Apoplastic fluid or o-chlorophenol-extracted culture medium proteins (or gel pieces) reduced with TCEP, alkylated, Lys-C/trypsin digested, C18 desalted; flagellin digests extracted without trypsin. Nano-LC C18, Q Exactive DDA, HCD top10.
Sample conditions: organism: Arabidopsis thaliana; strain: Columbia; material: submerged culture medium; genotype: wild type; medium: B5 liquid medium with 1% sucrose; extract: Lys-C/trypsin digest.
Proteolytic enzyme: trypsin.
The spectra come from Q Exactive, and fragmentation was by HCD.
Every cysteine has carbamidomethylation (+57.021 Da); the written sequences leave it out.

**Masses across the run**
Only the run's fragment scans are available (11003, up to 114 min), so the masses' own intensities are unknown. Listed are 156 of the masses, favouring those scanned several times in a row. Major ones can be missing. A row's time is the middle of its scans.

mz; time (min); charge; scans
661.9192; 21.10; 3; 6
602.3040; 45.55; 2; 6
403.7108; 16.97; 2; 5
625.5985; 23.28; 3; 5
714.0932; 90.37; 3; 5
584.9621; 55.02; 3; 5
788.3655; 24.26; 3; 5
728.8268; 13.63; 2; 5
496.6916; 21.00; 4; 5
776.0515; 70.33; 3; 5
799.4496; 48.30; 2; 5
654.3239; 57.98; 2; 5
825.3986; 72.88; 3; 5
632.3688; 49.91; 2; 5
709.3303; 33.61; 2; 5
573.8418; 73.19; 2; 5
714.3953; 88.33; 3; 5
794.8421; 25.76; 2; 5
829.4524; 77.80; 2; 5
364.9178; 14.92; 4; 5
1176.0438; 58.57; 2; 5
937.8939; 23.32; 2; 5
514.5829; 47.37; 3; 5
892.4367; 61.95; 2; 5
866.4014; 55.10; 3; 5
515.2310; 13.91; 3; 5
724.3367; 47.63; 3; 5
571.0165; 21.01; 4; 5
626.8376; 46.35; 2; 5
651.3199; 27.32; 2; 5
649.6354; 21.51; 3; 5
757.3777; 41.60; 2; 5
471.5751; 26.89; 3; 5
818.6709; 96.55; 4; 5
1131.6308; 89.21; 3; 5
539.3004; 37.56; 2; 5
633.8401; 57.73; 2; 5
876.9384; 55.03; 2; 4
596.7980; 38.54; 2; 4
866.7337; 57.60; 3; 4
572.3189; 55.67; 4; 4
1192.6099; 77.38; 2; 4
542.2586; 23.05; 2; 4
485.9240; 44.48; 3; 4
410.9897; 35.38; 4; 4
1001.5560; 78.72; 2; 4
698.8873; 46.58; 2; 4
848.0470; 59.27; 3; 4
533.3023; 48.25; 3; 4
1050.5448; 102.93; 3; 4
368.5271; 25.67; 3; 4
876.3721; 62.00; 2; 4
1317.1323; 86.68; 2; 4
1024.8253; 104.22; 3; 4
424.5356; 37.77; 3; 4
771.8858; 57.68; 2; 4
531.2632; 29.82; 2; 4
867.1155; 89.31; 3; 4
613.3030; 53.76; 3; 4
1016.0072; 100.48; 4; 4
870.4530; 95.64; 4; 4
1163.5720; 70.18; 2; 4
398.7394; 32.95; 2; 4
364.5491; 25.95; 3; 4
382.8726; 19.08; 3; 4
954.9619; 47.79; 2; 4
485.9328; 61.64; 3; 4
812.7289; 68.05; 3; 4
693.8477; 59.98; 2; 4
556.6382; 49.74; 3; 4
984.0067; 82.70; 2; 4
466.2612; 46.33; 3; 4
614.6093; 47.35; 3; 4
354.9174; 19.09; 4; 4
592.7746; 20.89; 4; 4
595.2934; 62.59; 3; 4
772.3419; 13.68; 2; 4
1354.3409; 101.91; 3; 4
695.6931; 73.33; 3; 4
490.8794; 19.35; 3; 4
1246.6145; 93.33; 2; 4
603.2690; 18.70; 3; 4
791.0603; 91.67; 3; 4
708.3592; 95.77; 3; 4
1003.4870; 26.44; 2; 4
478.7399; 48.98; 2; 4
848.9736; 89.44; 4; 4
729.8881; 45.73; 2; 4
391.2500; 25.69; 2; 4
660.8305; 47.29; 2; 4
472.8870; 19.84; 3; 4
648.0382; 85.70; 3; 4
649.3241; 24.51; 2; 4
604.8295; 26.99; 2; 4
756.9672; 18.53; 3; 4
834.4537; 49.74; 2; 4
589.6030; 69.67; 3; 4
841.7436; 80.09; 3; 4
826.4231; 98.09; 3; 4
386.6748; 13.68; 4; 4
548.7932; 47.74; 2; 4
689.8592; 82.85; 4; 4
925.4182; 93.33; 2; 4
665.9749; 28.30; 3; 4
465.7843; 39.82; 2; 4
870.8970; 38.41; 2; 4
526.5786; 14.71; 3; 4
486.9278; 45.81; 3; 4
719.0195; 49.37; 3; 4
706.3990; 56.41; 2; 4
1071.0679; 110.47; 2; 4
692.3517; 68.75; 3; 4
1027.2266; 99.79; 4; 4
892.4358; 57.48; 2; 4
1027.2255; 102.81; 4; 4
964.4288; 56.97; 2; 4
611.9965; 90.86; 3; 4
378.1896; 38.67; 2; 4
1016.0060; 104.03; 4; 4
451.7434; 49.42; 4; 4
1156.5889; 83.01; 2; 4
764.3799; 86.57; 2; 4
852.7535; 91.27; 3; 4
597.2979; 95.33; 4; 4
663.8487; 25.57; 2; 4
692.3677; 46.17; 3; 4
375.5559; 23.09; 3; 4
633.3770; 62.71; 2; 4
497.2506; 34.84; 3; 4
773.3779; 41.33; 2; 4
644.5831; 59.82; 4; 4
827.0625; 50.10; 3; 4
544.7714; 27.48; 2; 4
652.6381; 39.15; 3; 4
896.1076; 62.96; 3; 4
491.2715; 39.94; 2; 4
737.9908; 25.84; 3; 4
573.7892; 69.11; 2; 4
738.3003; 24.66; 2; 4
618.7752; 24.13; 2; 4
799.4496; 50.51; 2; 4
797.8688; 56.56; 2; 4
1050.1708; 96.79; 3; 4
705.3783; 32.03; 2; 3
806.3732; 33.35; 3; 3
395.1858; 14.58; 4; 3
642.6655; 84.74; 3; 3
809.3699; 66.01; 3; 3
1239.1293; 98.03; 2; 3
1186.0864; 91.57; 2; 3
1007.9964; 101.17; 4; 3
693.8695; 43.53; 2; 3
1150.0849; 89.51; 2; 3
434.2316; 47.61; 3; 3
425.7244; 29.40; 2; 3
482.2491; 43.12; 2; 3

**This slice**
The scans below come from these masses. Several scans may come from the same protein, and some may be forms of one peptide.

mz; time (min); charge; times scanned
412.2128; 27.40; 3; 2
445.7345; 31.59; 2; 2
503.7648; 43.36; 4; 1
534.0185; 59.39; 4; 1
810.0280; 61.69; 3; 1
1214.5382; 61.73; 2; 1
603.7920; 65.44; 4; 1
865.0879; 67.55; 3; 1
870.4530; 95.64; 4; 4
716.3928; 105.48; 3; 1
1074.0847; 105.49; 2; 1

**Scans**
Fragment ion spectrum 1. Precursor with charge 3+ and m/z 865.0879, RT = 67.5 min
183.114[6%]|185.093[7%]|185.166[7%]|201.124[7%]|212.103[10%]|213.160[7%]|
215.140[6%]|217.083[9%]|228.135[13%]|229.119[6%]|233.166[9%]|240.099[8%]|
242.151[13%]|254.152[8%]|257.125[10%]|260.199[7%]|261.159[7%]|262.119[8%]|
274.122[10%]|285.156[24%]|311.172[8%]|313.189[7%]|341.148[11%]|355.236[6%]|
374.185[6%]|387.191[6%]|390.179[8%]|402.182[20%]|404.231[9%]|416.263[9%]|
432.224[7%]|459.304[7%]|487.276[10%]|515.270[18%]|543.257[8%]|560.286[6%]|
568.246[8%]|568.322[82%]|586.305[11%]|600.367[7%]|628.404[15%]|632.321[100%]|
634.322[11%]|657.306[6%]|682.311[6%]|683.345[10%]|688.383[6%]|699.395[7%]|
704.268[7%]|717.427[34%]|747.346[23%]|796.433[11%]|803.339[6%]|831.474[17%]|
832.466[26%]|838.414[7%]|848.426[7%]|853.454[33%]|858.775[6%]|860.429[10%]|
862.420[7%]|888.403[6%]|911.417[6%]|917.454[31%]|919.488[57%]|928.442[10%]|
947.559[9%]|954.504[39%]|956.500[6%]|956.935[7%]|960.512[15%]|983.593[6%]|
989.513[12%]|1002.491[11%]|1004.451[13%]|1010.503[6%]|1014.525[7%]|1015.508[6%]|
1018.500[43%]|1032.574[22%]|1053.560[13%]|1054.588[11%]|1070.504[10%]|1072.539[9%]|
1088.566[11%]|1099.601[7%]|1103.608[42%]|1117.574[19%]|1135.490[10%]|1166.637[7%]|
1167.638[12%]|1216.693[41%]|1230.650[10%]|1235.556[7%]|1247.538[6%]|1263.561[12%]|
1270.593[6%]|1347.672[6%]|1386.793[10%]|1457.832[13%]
Peaks accounted for:
| m/z | ion |
|---|---|
| 632.321 | y5 |
| 747.346 | y6 +D |
| 860.429 | y7 +L |
| 917.454 | y8 +G |
| 1018.500 | y9 +T |
| 1117.574 | y10 +V |
| 1230.650 | y11 +L |
| 285.156 | b3 +AVN |
| 432.224 | b4 +F |
| 560.286 | b6 +GA |
| 1004.451 | b10 |
| 1135.490 | b11 +M |
| 1263.561 | b12 +Q |
| 568.322 | y5-CH4SO |
| 683.345 | y6-CH4SO |
| 796.433 | y7-CH4SO |
| 853.454 | y8-CH4SO |
| 954.504 | y9-CH4SO |
| 543.257 | b6-NH3 |
| 657.306 | b7-NH3 |
| 404.231 | a4 |
| 1235.556 | a12 |
| 311.172 | int PNV |
| 387.191 | int TGLD |
| 390.179 | int NFGA |
Matches:
1) AVNFGANSENMQVLVTGLDPNVM[+15.9949]R as its M+1 isotope: 95%
Source protein: Alpha-L-arabinofuranosidase 1 (ASD1, Q9SG80, Arabidopsis thaliana)

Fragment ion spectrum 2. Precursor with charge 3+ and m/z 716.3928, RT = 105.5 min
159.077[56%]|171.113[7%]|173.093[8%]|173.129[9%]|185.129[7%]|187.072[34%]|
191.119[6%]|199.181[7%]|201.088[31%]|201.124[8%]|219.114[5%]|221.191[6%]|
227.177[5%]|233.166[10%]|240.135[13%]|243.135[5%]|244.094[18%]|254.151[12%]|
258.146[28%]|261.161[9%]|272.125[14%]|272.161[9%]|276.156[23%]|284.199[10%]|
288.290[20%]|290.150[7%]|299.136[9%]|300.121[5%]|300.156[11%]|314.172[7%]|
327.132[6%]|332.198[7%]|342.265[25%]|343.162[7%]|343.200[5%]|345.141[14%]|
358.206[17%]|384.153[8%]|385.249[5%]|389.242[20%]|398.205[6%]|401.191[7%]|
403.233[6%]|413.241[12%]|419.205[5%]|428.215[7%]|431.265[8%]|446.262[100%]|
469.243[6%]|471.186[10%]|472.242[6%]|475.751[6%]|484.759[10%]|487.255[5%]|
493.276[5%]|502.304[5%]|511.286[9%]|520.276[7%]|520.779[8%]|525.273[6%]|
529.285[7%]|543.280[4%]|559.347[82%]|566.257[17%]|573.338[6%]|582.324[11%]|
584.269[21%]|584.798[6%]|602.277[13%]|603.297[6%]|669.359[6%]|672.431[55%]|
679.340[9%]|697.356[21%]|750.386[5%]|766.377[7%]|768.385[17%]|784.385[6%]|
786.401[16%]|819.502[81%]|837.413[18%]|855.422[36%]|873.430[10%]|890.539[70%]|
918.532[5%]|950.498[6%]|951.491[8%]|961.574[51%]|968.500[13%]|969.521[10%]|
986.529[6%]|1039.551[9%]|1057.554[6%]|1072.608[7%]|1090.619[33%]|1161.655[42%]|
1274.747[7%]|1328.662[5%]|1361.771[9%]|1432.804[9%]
Peaks accounted for:
| m/z | ion |
|---|---|
| 276.156 | y2 +EK |
| 389.242 | y3 +L |
| 446.262 | y4 +G |
| 559.347 | y5 +I |
| 672.431 | y6 +L |
| 819.502 | y7 +F |
| 890.539 | y8 +A |
| 961.574 | y9 +A |
| 1090.619 | y10 +E |
| 1161.655 | y11 +A |
| 1274.747 | y12 +L |
| 1361.771 | y13 +S |
| 1432.804 | y14 +A |
| 187.072 | b2 +DA |
| 244.094 | b3 +G |
| 345.141 | b4 +T |
| 602.277 | b7 +GSL |
| 786.401 | b9 +LA |
| 873.430 | b10 +S |
| 986.529 | b11 +L |
| 1057.554 | b12 +A |
| 1328.662 | b15 +EAA |
| 258.146 | y2-H2O |
| 1072.608 | y10-H2O |
| 327.132 | b4-H2O |
| 384.153 | b5-H2O |
| 471.186 | b6-H2O |
| 584.269 | b7-H2O |
| 697.356 | b8-H2O |
| 768.385 | b9-H2O |
| 855.422 | b10-H2O |
| 968.500 | b11-H2O |
| 1039.551 | b12-H2O |
| 159.077 | a2 |
| 171.113 | int IG |
| 173.093 | int AE-CO |
| 173.129 | int SL-CO |
| 185.129 | int LA |
| 191.119 | int AF-CO |
| 199.181 | int LL-CO |
| 201.088 | int AE |
| 201.124 | int SL |
| 219.114 | int AF |
| 227.177 | int LL |
| 233.166 | int FL-CO |
| 243.135 | int LE |
| 254.151 | int LAS-H2O |
| 261.161 | int FL |
| 272.125 | int AEA |
| 272.161 | int LAS |
| 284.199 | int LIG |
| 290.150 | int AAF |
| 300.156 | int GLE |
| 314.172 | int LAE |
| 332.198 | int AFL |
| 343.162 | int AEAA |
| 343.200 | int ASLA |
| 385.249 | int SLLA |
| 403.233 | int AAFL |
| 413.241 | int IGLE |
| 431.265 | int FLIG |
Matches:
1) DAGTGSLLASLAEAAFLIGLEK: 99%
Source protein: Alpha-L-arabinofuranosidase 1 (ASD1, Q9SG80, Arabidopsis thaliana)

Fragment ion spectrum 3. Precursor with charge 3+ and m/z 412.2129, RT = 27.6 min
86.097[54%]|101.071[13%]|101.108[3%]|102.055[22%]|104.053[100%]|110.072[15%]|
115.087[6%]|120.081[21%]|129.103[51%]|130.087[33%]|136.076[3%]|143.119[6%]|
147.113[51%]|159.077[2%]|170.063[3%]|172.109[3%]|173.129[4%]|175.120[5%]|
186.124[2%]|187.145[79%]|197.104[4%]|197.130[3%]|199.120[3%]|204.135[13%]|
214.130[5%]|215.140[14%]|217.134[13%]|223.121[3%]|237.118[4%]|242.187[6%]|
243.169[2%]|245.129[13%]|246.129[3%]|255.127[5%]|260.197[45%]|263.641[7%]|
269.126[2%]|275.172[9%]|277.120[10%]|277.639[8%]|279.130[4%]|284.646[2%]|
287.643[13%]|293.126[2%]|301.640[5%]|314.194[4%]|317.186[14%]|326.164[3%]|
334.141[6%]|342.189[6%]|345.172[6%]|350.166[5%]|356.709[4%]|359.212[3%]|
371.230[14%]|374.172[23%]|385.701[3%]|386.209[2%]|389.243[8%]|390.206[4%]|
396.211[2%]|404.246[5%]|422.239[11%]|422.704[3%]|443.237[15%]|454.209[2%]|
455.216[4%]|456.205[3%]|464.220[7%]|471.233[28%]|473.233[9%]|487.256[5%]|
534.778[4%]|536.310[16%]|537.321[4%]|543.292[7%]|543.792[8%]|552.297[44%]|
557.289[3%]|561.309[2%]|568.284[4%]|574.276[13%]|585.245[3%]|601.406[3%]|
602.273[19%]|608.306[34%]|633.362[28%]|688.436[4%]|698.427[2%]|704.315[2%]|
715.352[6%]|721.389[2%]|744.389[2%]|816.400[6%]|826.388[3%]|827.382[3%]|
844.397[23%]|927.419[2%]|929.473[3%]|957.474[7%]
Peaks accounted for:
| m/z | ion |
|---|---|
| 147.113 | y1 +K |
| 260.197 | y2 +L |
| 389.243 | y3 +E |
| 536.310 | y4 +F |
| 633.362 | y5 +P |
| 317.186 | y5^2 |
| 552.297 | y9^2 |
| 345.172 | b3 +MGR |
| 473.233 | b4 +Q |
| 237.118 | b4^2 |
| 602.273 | b5 +E |
| 301.640 | b5^2 |
| 350.166 | b6^2 +P |
| 129.103 | y1-H2O |
| 130.087 | y1-NH3 |
| 242.187 | y2-H2O |
| 243.169 | y2-NH3 |
| 371.230 | y3-H2O |
| 744.389 | y6-H2O |
| 543.292 | y9-H2O^2 |
| 455.216 | b4-H2O |
| 456.205 | b4-NH3 |
| 585.245 | b5-NH3 |
| 293.126 | b5-NH3^2 |
| 574.276 | a5 |
| 214.130 | int GR |
| 217.134 | int PF-CO |
| 245.129 | int PF |
| 277.120 | int FE |
| 342.189 | int GRQ |
| 374.172 | int EPF |
| 390.206 | int FEL |
| 471.233 | int GRQE |
| 487.256 | int PFEL |
| 86.097 | imm L/I |
| 101.071 | imm Q |
| 101.108 | imm K |
| 102.055 | imm E |
| 104.053 | imm M |
| 120.081 | imm F |
| 543.792 | y9-H2O^2 M+1 |
Matches:
1) MGRQEPFELK: 99%
Source protein: Alpha-L-arabinofuranosidase 1 (ASD1, Q9SG80, Arabidopsis thaliana)

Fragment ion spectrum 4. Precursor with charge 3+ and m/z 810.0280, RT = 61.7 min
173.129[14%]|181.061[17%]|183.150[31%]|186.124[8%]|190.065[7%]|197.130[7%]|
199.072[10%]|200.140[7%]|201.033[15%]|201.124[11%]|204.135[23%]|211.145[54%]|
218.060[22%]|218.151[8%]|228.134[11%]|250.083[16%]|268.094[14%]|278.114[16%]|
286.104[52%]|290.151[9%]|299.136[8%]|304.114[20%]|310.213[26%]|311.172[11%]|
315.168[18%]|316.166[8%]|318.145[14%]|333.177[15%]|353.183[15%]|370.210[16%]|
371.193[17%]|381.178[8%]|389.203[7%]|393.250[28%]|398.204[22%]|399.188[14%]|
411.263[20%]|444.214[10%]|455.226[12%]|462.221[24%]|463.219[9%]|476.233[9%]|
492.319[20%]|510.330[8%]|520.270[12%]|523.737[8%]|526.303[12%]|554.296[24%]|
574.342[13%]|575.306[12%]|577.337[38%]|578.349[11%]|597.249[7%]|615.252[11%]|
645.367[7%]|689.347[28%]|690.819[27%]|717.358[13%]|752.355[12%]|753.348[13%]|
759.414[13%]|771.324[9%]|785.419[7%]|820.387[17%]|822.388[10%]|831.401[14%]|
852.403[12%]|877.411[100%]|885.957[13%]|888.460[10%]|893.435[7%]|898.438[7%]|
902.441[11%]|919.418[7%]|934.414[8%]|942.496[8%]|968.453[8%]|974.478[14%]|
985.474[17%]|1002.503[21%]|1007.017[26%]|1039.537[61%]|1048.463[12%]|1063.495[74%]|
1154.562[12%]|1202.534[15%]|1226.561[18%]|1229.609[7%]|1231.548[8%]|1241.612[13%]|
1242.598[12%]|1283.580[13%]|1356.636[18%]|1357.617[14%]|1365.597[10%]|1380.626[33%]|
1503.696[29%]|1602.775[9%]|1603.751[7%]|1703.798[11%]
Peaks accounted for:
| m/z | ion |
|---|---|
| 204.135 | y2 +GK |
| 333.177 | y3 +E |
| 462.221 | y4 +E |
| 575.306 | y5 +I |
| 689.347 | y6 +N |
| 820.387 | y7 +M |
| 877.411 | y8 +G |
| 1063.495 | y9 +W |
| 1226.561 | y10 +Y |
| 1283.580 | y11 +G |
| 1380.626 | y12 +P |
| 690.819 | y12^2 |
| 985.474 | y18^2 |
| 218.060 | b2 +GC |
| 615.252 | b7 |
| 934.414 | b10 +GVY |
| 1048.463 | b11 +N |
| 1202.534 | b13 +PG |
| 1365.597 | b14 +Y |
| 186.124 | y2-H2O |
| 315.168 | y3-H2O |
| 444.214 | y4-H2O |
| 523.737 | y9-NH3^2 |
| 597.249 | b7-H2O |
| 753.348 | b9-H2O |
| 190.065 | a2 |
| 299.136 | int PSGG |
| 318.145 | int PGY |
| 398.204 | int PSGGV |
| 455.226 | int PSGGVG |
Matches:
1) GCPSGGVGVYNPGYWGMNIEEGK: 99%
Source protein: Alpha-L-arabinofuranosidase 1 (ASD1, Q9SG80, Arabidopsis thaliana)
Apparently also in the isolation window: ESSIPLVTVFDSDPNNHPYVAK/3 at m/z 810.41, with y2 218.151, b3 304.114, y5 577.337, y9 1039.537, y10 1154.562, y13 1503.696

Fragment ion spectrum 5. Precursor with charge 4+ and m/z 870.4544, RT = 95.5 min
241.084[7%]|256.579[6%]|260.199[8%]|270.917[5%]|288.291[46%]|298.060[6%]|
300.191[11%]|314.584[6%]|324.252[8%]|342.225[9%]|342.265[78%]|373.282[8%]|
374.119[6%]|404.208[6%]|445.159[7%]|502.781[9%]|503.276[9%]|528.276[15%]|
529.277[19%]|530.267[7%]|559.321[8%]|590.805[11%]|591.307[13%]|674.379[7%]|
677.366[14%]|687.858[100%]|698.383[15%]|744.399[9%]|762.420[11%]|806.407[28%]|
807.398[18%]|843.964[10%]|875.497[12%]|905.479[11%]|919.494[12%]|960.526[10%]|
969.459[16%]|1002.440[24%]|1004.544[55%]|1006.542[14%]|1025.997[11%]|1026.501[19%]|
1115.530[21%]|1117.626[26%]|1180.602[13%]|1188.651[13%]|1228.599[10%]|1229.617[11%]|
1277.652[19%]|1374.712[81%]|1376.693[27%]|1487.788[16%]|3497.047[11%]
Peaks accounted for:
| m/z | ion |
|---|---|
| 260.199 | y2 +LK |
| 373.282 | y3 +L |
| 1180.602 | y10 |
| 590.805 | y10^2 |
| 1277.652 | y11 +P |
| 1374.712 | y12 +P |
| 687.858 | y12^2 |
| 1487.788 | y13 +L |
| 744.399 | y13^2 |
| 762.420 | b7 |
| 875.497 | b8 +L |
| 1004.544 | b9 +E |
| 502.781 | b9^2 |
| 1117.626 | b10 +L |
| 559.321 | b10^2 |
| 1188.651 | b11 +A |
| 1026.501 | y9-NH3 |
| 1229.617 | y22-NH3^2 |
| 300.191 | int TVV |
| 374.119 | int EED |
| 445.159 | int AEED |
| 677.366 | int PHESLL |
| 591.307 | y10^2 M+1 |
Matches:
1) VVPHESLLELAEEDMTVVLPPHSFSSFDLLK: 90%
Source protein: Alpha-L-arabinofuranosidase 1 (ASD1, Q9SG80, Arabidopsis thaliana)

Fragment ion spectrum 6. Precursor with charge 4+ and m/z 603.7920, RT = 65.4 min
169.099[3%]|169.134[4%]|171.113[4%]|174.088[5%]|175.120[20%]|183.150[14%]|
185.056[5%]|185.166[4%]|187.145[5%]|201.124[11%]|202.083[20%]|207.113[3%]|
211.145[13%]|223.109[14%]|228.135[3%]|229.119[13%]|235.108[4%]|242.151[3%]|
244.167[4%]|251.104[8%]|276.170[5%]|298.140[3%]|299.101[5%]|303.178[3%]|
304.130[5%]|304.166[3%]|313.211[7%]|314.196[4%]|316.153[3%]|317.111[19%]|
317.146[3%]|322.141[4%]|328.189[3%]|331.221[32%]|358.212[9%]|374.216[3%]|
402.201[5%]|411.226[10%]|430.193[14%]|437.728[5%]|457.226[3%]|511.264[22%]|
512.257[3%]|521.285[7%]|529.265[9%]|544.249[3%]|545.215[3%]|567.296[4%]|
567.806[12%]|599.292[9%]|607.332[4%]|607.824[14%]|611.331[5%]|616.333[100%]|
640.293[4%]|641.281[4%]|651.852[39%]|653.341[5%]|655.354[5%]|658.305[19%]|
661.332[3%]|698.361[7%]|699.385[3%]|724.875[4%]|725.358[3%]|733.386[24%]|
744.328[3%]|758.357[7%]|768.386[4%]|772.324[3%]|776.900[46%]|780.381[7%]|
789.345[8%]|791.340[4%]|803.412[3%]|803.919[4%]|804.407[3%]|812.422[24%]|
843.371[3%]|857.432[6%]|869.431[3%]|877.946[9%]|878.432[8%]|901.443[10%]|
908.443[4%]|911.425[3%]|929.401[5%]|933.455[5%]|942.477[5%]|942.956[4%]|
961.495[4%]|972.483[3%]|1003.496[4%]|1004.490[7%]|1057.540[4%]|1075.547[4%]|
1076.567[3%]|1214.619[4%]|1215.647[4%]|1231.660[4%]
Peaks accounted for:
| m/z | ion |
|---|---|
| 175.120 | y1 +R |
| 331.221 | y2 +R |
| 661.332 | y5 +TND |
| 437.728 | y7^2 +VN |
| 511.264 | y8^2 +F |
| 567.806 | y9^2 +L |
| 1231.660 | y10 +P |
| 616.333 | y10^2 |
| 411.226 | y10^3 |
| 651.852 | y11^2 +A |
| 733.386 | y12^2 +Y |
| 776.900 | y13^2 +S |
| 812.422 | y14^2 +A |
| 877.946 | y15^2 +M |
| 202.083 | b2 +NS |
| 317.111 | b3 +D |
| 430.193 | b4 +I |
| 529.265 | b5 +V |
| 658.305 | b6 +E |
| 789.345 | b7 +M |
| 313.211 | y2-H2O |
| 314.196 | y2-NH3 |
| 758.357 | y6-NH3 |
| 857.432 | y7-NH3 |
| 1004.490 | y8-NH3 |
| 1214.619 | y10-NH3 |
| 607.332 | y10-H2O^2 |
| 607.824 | y10-NH3^2 |
| 724.875 | y12-NH3^2 |
| 768.386 | y13-NH3^2 |
| 803.412 | y14-H2O^2 |
| 869.431 | y15-NH3^2 |
| 933.455 | y16-H2O^2 |
| 185.056 | b2-NH3 |
| 299.101 | b3-H2O |
| 640.293 | b6-H2O |
| 641.281 | b6-NH3 |
| 772.324 | b7-NH3 |
| 929.401 | b9-H2O |
| 174.088 | a2 |
| 402.201 | a4 |
| 599.292 | parent-H2O^4 |
| 169.099 | int AP |
| 183.150 | int PL-CO |
| 201.124 | int DI-CO |
| 207.113 | int YA-CO |
| 211.145 | int PL |
| 223.109 | int SY-CO |
| 229.119 | int DI |
| 235.108 | int YA |
| 251.104 | int SY |
| 298.140 | int SDI-H2O |
| 304.130 | int ASY-H2O |
| 316.153 | int SDI |
| 322.141 | int ASY |
| 328.189 | int DIV |
| 358.212 | int PLF |
| 803.919 | y14-H2O^2 M+1 |
Matches:
1) NSDIVEMASYAPLFVNTNDRR: 90%
Source protein: Alpha-L-arabinofuranosidase 1 (ASD1, Q9SG80, Arabidopsis thaliana)

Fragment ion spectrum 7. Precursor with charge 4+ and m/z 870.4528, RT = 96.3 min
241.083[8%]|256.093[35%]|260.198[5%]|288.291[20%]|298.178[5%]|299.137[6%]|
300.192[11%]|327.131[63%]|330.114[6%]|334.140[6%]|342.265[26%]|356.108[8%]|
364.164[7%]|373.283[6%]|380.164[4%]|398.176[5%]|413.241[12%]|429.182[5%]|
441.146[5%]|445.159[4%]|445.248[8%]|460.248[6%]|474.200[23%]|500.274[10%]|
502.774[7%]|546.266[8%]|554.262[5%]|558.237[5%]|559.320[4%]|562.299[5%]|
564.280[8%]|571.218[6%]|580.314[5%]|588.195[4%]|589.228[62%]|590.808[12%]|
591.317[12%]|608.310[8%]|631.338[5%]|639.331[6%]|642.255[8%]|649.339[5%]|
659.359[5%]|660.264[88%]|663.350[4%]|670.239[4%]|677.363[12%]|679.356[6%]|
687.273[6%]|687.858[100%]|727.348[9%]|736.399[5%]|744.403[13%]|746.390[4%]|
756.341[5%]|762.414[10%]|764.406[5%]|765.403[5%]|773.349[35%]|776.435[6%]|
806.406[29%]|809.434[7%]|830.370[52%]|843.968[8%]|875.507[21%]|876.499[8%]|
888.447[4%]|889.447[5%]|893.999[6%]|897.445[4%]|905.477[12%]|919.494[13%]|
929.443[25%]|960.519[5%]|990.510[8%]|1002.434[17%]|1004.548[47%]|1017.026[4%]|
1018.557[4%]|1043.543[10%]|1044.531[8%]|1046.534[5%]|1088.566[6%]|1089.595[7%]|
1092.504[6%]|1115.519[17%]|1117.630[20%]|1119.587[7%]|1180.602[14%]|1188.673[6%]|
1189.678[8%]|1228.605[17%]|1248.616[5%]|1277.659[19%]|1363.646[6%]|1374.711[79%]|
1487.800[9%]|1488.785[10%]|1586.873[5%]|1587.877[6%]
Same precursor as scan 5. Shared peaks include scan 5's y3, y10, y10^2, y11, y12, y12^2, y13 and y13^2.
Peaks accounted for:
| m/z | ion |
|---|---|
| 260.198 | y2 +LK |
| 373.283 | y3 +L |
| 809.434 | y7 |
| 1043.543 | y9 +SF |
| 1180.602 | y10 +H |
| 590.808 | y10^2 |
| 1277.659 | y11 +P |
| 639.331 | y11^2 |
| 1374.711 | y12 +P |
| 687.858 | y12^2 |
| 1487.800 | y13 +L |
| 744.403 | y13^2 |
| 1586.873 | y14 +V |
| 893.999 | y16^2 +TV |
| 1017.026 | y18^2 +DM |
| 562.299 | b5 |
| 649.339 | b6 +S |
| 762.414 | b7 +L |
| 875.507 | b8 +L |
| 1004.548 | b9 +E |
| 502.774 | b9^2 |
| 1117.630 | b10 +L |
| 559.320 | b10^2 |
| 1188.673 | b11 +A |
| 659.359 | b12^2 +E |
| 897.445 | b16^2 |
| 679.356 | y12-NH3^2 |
| 888.447 | b16-H2O^2 |
| 300.192 | int TVV |
| 364.164 | int PHE |
| 445.159 | int AEED |
| 564.280 | int PHESL |
| 677.363 | int PHESLL |
| 1189.678 | b11 M+1 |
| 1587.877 | y14 M+1 |
Matches:
1) VVPHESLLELAEEDMTVVLPPHSFSSFDLLK: 99%
Source protein: Alpha-L-arabinofuranosidase 1 (ASD1, Q9SG80, Arabidopsis thaliana)

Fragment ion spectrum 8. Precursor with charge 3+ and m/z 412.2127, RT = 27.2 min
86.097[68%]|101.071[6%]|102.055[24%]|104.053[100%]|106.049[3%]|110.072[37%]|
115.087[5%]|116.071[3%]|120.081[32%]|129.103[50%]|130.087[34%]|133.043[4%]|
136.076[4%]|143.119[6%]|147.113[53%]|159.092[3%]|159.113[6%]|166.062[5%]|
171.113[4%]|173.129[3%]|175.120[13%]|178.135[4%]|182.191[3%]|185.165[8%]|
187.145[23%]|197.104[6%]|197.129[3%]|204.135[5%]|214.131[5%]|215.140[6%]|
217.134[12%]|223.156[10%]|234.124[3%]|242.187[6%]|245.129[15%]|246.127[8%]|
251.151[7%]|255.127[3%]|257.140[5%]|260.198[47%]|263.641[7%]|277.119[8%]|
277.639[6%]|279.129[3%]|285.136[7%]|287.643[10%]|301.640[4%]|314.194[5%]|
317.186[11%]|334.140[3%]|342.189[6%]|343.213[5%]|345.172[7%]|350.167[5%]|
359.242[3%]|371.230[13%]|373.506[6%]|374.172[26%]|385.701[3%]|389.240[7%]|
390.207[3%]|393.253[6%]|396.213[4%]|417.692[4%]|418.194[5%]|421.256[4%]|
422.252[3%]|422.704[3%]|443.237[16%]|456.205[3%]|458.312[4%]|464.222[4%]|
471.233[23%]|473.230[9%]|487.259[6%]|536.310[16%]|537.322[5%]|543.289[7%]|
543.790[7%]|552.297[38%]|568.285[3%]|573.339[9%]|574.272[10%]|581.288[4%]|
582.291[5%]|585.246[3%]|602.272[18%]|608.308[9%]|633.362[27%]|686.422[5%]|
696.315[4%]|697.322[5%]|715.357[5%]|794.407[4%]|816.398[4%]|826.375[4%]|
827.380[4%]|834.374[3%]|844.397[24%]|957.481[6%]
The same precursor as scan 3 and at about the same time. The peaks in common include that scan's b6^2, y1, y2, y3, y4, y5, y5^2 and y9^2.
Peaks accounted for:
| m/z | ion |
|---|---|
| 147.113 | y1 +K |
| 260.198 | y2 +L |
| 389.240 | y3 +E |
| 536.310 | y4 +F |
| 633.362 | y5 +P |
| 317.186 | y5^2 |
| 552.297 | y9^2 |
| 345.172 | b3 +MGR |
| 473.230 | b4 +Q |
| 602.272 | b5 +E |
| 301.640 | b5^2 |
| 350.167 | b6^2 +P |
| 129.103 | y1-H2O |
| 130.087 | y1-NH3 |
| 242.187 | y2-H2O |
| 371.230 | y3-H2O |
| 543.289 | y9-H2O^2 |
| 456.205 | b4-NH3 |
| 585.246 | b5-NH3 |
| 214.131 | int GR |
| 217.134 | int PF-CO |
| 245.129 | int PF |
| 277.119 | int FE |
| 342.189 | int GRQ |
| 374.172 | int EPF |
| 390.207 | int FEL |
| 471.233 | int GRQE |
| 487.259 | int PFEL |
| 86.097 | imm L/I |
| 101.071 | imm Q |
| 102.055 | imm E |
| 104.053 | imm M |
| 120.081 | imm F |
| 543.790 | y9-H2O^2 M+1 |
Matches:
1) MGRQEPFELK: 99%
Source protein: Alpha-L-arabinofuranosidase 1 (ASD1, Q9SG80, Arabidopsis thaliana)

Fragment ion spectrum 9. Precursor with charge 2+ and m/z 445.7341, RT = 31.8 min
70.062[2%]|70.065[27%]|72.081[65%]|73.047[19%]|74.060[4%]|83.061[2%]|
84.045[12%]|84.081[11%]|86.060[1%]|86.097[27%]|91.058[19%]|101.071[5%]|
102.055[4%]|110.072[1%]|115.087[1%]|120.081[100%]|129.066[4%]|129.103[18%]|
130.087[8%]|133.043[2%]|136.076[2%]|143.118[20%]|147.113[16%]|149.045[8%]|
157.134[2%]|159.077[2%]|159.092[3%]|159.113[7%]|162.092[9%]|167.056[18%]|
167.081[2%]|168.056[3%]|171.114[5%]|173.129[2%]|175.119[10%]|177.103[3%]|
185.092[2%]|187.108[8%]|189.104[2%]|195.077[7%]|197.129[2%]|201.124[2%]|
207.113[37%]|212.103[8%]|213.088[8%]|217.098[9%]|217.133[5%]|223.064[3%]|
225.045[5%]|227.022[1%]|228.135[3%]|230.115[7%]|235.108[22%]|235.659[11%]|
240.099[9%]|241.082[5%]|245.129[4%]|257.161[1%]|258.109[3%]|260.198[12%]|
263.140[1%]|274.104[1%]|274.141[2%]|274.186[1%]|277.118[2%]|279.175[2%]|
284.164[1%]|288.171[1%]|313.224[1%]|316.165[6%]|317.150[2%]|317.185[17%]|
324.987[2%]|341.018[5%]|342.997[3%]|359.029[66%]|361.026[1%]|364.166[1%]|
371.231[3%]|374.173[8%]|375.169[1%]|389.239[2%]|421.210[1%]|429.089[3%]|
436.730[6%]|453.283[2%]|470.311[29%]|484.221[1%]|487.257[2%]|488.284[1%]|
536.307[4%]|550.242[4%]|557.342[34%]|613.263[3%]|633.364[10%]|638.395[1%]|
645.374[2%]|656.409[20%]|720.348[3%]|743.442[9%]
Compared with scan 8, the neutral mass is about 344.16 Da lighter. Recurring here: scan 8's y1, y2, y3, y4, y5 and y5^2. Shifted by that mass: scan 8's b5 to 258.109 (b2 here).
Peaks accounted for:
| m/z | ion |
|---|---|
| 147.113 | y1 +K |
| 260.198 | y2 +L |
| 389.239 | y3 +E |
| 536.307 | y4 +F |
| 633.364 | y5 +P |
| 317.185 | y5^2 |
| 258.109 | b2 +QE |
| 129.103 | y1-H2O |
| 130.087 | y1-NH3 |
| 371.231 | y3-H2O |
| 240.099 | b2-H2O |
| 241.082 | b2-NH3 |
| 484.221 | b4-H2O |
| 613.263 | b5-H2O |
| 101.071 | a1 |
| 230.115 | a2 |
| 436.730 | parent-H2O^2 |
| 374.173 | int EPF |
| 487.257 | int PFEL |
| 70.065 | imm P |
| 84.045 | imm E-H2O |
| 84.081 | imm K-NH3 |
| 86.097 | imm L/I |
| 102.055 | imm E |
| 120.081 | imm F |
Matches:
1) QEPFELK: 98%
Source protein: Alpha-L-arabinofuranosidase 1 (ASD1, Q9SG80, Arabidopsis thaliana)
Apparently also in the isolation window: FSVSPVVR/2 at m/z 445.76, with y1 175.119, b2 235.108, y2 274.186, b4 421.210, y4 470.311, y5 557.342, y6 656.409, y7 743.442

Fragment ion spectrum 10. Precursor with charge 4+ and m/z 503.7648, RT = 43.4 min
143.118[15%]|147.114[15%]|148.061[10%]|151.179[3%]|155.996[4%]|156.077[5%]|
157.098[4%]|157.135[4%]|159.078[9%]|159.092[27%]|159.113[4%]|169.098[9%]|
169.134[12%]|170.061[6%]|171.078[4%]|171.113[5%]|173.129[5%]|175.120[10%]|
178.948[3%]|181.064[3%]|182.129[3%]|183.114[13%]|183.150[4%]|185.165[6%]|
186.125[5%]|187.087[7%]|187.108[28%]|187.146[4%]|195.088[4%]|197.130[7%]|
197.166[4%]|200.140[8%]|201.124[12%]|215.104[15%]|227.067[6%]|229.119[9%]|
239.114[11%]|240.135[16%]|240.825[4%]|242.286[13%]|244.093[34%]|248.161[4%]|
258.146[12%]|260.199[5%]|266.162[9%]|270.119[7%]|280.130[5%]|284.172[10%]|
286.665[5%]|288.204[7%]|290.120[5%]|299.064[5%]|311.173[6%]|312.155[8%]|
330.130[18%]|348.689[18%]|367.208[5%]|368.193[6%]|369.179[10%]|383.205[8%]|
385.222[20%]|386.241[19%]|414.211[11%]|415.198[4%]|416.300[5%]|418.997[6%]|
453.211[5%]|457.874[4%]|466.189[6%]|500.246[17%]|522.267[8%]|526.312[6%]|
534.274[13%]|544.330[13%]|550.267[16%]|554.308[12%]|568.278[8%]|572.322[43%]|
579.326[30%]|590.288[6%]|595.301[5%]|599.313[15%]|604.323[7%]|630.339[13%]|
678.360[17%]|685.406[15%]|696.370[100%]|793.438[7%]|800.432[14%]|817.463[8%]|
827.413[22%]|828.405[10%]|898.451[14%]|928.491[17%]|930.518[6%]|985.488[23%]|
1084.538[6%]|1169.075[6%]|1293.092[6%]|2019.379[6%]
Peaks accounted for:
| m/z | ion |
|---|---|
| 147.114 | y1 +K |
| 284.172 | y2 +H |
| 385.222 | y3 +T |
| 500.246 | y4 +D |
| 599.313 | y5 +V |
| 696.370 | y6 +P |
| 348.689 | y6^2 |
| 827.413 | y7 +M |
| 414.211 | y7^2 |
| 898.451 | y8 +A |
| 985.488 | y9 +S |
| 1084.538 | y10 +V |
| 186.125 | b2 +KG |
| 386.241 | b4 +SI |
| 572.322 | b5 +W |
| 286.665 | b5^2 |
| 685.406 | b6 +I |
| 800.432 | b7 +D |
| 928.491 | b8 +Q |
| 266.162 | y2-H2O |
| 367.208 | y3-H2O |
| 368.193 | y3-NH3 |
| 678.360 | y6-H2O |
| 169.098 | b2-NH3 |
| 554.308 | b5-H2O |
| 544.330 | a5 |
| 159.078 | int SA |
| 159.113 | int VS-CO |
| 169.134 | int PV-CO |
| 173.129 | int SI-CO |
| 183.114 | int SI-H2O |
| 187.108 | int VS |
| 197.130 | int PV |
| 201.124 | int SI |
| 215.104 | int VD |
| 229.119 | int ID |
| 239.114 | int TH |
| 240.135 | int GSI-H2O |
| 244.093 | int DQ |
| 258.146 | int GSI |
| 290.120 | int SAM |
| 312.155 | int PVD |
| 415.198 | int WID |
| 453.211 | int VDTH |
| 550.267 | int PVDTH |
| 159.092 | imm W |
Matches:
1) KGSIWIDQVSAMPVDTHK: 90%
Source protein: Alpha-L-arabinofuranosidase 1 (ASD1, Q9SG80, Arabidopsis thaliana)

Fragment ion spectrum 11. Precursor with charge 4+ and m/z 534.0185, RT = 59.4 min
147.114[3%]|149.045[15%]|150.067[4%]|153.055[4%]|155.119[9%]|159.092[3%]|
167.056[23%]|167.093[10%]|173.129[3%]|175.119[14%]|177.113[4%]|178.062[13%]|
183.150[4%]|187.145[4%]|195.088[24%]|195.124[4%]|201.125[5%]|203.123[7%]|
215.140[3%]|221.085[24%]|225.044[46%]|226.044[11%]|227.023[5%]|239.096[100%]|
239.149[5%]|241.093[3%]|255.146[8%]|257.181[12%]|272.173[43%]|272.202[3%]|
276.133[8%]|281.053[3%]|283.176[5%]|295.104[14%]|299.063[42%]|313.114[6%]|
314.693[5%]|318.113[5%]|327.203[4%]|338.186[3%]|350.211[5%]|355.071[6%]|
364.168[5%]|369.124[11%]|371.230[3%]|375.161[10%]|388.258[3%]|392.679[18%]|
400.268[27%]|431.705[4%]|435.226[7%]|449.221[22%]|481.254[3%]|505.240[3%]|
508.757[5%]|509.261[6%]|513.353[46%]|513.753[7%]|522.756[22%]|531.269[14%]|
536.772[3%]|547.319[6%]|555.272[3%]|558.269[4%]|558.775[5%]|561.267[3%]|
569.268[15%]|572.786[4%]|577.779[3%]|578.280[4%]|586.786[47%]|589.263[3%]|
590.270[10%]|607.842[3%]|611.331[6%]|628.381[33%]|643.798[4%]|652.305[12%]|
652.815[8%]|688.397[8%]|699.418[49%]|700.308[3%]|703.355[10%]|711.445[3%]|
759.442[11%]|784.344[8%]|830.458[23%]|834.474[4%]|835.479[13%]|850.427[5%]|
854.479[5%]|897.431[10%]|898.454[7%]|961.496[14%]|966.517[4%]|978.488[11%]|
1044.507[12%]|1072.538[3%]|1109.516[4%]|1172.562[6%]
Peaks accounted for:
| m/z | ion |
|---|---|
| 175.119 | y1 +R |
| 272.173 | y2 +P |
| 400.268 | y3 +K |
| 513.353 | y4 +I |
| 257.181 | y4^2 |
| 628.381 | y5 +D |
| 314.693 | y5^2 |
| 699.418 | y6 +A |
| 350.211 | y6^2 |
| 830.458 | y7 +M |
| 961.496 | y8 +M |
| 481.254 | y8^2 |
| 195.088 | b2 +GH |
| 784.344 | b7 |
| 392.679 | b7^2 |
| 897.431 | b8 +L |
| 449.221 | b8^2 |
| 1044.507 | b9 +F |
| 522.756 | b9^2 |
| 1172.562 | b10 +Q |
| 586.786 | b10^2 |
| 652.305 | b11^2 +M |
| 255.146 | y2-NH3 |
| 1072.538 | y9-NH3 |
| 536.772 | y9-NH3^2 |
| 513.753 | b9-H2O^2 |
| 577.779 | b10-H2O^2 |
| 643.798 | b11-NH3^2 |
| 167.093 | a2 |
| 276.133 | int FQ |
| 318.113 | int MAD |
| 578.280 | b10-H2O^2 M+1 |
Matches:
1) GHGFRNDLFQMMADIKPR: 99%
Source protein: Alpha-L-arabinofuranosidase 1 (ASD1, Q9SG80, Arabidopsis thaliana)

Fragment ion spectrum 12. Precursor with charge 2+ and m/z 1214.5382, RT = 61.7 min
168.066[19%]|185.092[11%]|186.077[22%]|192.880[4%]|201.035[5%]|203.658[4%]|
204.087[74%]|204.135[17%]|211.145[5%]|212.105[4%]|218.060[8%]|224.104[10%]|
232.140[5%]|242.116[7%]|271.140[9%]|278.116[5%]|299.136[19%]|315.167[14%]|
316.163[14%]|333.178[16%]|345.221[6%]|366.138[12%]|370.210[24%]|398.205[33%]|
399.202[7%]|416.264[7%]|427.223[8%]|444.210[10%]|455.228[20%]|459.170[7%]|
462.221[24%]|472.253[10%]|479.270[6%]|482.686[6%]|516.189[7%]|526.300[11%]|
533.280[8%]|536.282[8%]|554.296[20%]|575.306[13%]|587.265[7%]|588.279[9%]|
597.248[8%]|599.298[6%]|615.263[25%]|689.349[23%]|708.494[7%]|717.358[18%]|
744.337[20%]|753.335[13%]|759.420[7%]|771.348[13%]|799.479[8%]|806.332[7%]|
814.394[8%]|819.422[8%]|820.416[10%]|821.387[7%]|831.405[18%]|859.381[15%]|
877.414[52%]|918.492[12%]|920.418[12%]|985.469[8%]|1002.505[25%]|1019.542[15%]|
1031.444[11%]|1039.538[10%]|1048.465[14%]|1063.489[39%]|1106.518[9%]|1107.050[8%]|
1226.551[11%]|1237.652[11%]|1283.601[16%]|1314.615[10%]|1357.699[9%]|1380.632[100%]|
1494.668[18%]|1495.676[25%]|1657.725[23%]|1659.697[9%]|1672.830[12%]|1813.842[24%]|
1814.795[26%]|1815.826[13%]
Same neutral mass as scan 4, in a different charge state and at about the same time. Shared peaks include that scan's y4, y5, y6, y8, y9, y10, y12 and y18^2.
Peaks accounted for:
| m/z | ion |
|---|---|
| 204.135 | y2 +GK |
| 333.178 | y3 +E |
| 462.221 | y4 +E |
| 575.306 | y5 +I |
| 689.349 | y6 +N |
| 877.414 | y8 +GM |
| 1063.489 | y9 +W |
| 1226.551 | y10 +Y |
| 1380.632 | y12 +PG |
| 1494.668 | y13 +N |
| 1657.725 | y14 +Y |
| 1813.842 | y16 +GV |
| 985.469 | y18^2 +GV |
| 218.060 | b2 +GC |
| 459.170 | b5 +PSG |
| 516.189 | b6 +G |
| 615.263 | b7 +V |
| 771.348 | b9 +GV |
| 1048.465 | b11 +YN |
| 315.167 | y3-H2O |
| 444.210 | y4-H2O |
| 597.248 | b7-H2O |
| 753.335 | b9-H2O |
| 1031.444 | b11-NH3 |
| 587.265 | a7 |
| 185.092 | int PS |
| 212.105 | int NP |
| 224.104 | int PSG-H2O |
| 242.116 | int PSG |
| 271.140 | int GGVG |
| 278.116 | int YN |
| 299.136 | int PSGG |
| 398.205 | int PSGGV |
| 455.228 | int PSGGVG |
| 1495.676 | y13 M+1 |
Matches:
1) GCPSGGVGVYNPGYWGMNIEEGK: 99%
Source protein: Alpha-L-arabinofuranosidase 1 (ASD1, Q9SG80, Arabidopsis thaliana)

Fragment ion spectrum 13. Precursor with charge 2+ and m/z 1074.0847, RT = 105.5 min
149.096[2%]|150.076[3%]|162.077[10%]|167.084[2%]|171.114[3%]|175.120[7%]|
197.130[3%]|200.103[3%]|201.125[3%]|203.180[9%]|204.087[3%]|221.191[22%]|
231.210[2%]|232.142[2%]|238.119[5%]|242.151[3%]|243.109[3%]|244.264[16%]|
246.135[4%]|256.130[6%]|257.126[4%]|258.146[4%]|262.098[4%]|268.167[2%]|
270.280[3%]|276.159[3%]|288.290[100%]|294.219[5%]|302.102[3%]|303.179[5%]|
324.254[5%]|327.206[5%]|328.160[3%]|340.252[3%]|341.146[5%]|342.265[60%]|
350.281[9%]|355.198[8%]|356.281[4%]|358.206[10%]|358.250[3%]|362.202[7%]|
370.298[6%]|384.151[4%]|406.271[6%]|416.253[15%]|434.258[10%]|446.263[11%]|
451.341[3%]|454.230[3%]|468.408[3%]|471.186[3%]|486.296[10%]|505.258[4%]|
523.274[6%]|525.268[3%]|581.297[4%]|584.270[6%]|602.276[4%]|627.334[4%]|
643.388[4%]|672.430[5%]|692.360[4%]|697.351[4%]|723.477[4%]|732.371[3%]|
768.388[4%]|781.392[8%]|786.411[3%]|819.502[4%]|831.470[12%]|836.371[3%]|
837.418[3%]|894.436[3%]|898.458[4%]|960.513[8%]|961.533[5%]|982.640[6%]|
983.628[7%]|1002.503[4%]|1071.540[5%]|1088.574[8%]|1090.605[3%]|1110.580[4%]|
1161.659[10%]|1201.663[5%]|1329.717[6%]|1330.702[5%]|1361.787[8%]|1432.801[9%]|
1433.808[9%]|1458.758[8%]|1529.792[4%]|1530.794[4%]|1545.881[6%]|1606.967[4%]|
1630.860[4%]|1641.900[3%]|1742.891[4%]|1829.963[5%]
The same neutral mass as scan 2, in a different charge state and at about the same time. The peaks in common include that scan's y2, y4, y6, y7, y10, y11, y13 and y14.
Peaks accounted for:
| m/z | ion |
|---|---|
| 276.159 | y2 +EK |
| 446.263 | y4 +GL |
| 672.430 | y6 +LI |
| 819.502 | y7 +F |
| 1090.605 | y10 +EAA |
| 1161.659 | y11 +A |
| 1361.787 | y13 +SL |
| 1432.801 | y14 +A |
| 1545.881 | y15 +L |
| 602.276 | b7 |
| 786.411 | b9 +LA |
| 258.146 | y2-H2O |
| 384.151 | b5-H2O |
| 471.186 | b6-H2O |
| 584.270 | b7-H2O |
| 697.351 | b8-H2O |
| 768.388 | b9-H2O |
| 1433.808 | y14 M+1 |
Matches:
1) DAGTGSLLASLAEAAFLIGLEK: 90%
Source protein: Alpha-L-arabinofuranosidase 1 (ASD1, Q9SG80, Arabidopsis thaliana)

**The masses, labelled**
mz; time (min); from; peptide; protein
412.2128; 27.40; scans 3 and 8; MGRQEPFELK; ASD1
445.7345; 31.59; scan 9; QEPFELK; ASD1
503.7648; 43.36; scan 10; KGSIWIDQVSAMPVDTHK; ASD1
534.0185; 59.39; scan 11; GHGFRNDLFQMMADIKPR; ASD1
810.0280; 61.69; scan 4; GCPSGGVGVYNPGYWGMNIEEGK; ASD1
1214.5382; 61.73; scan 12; GCPSGGVGVYNPGYWGMNIEEGK; ASD1
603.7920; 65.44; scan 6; NSDIVEMASYAPLFVNTNDRR; ASD1
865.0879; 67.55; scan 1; AVNFGANSENMQVLVTGLDPNVM[+15.9949]R as its M+1 isotope; ASD1
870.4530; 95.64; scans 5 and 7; VVPHESLLELAEEDMTVVLPPHSFSSFDLLK; ASD1
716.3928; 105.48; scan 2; DAGTGSLLASLAEAAFLIGLEK; ASD1
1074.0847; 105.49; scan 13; DAGTGSLLASLAEAAFLIGLEK; ASD1

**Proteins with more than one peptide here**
- Scans 1, 2, 3, 4, 5, 6, 7, 8, 9, 10, 11, 12 and 13: 9 peptides of Alpha-L-arabinofuranosidase 1 (ASD1, Q9SG80, Arabidopsis thaliana). These scans cover residues 135-157, 226-261, 372-381, 472-514, 578-601 and 627-657 of its 678 residues.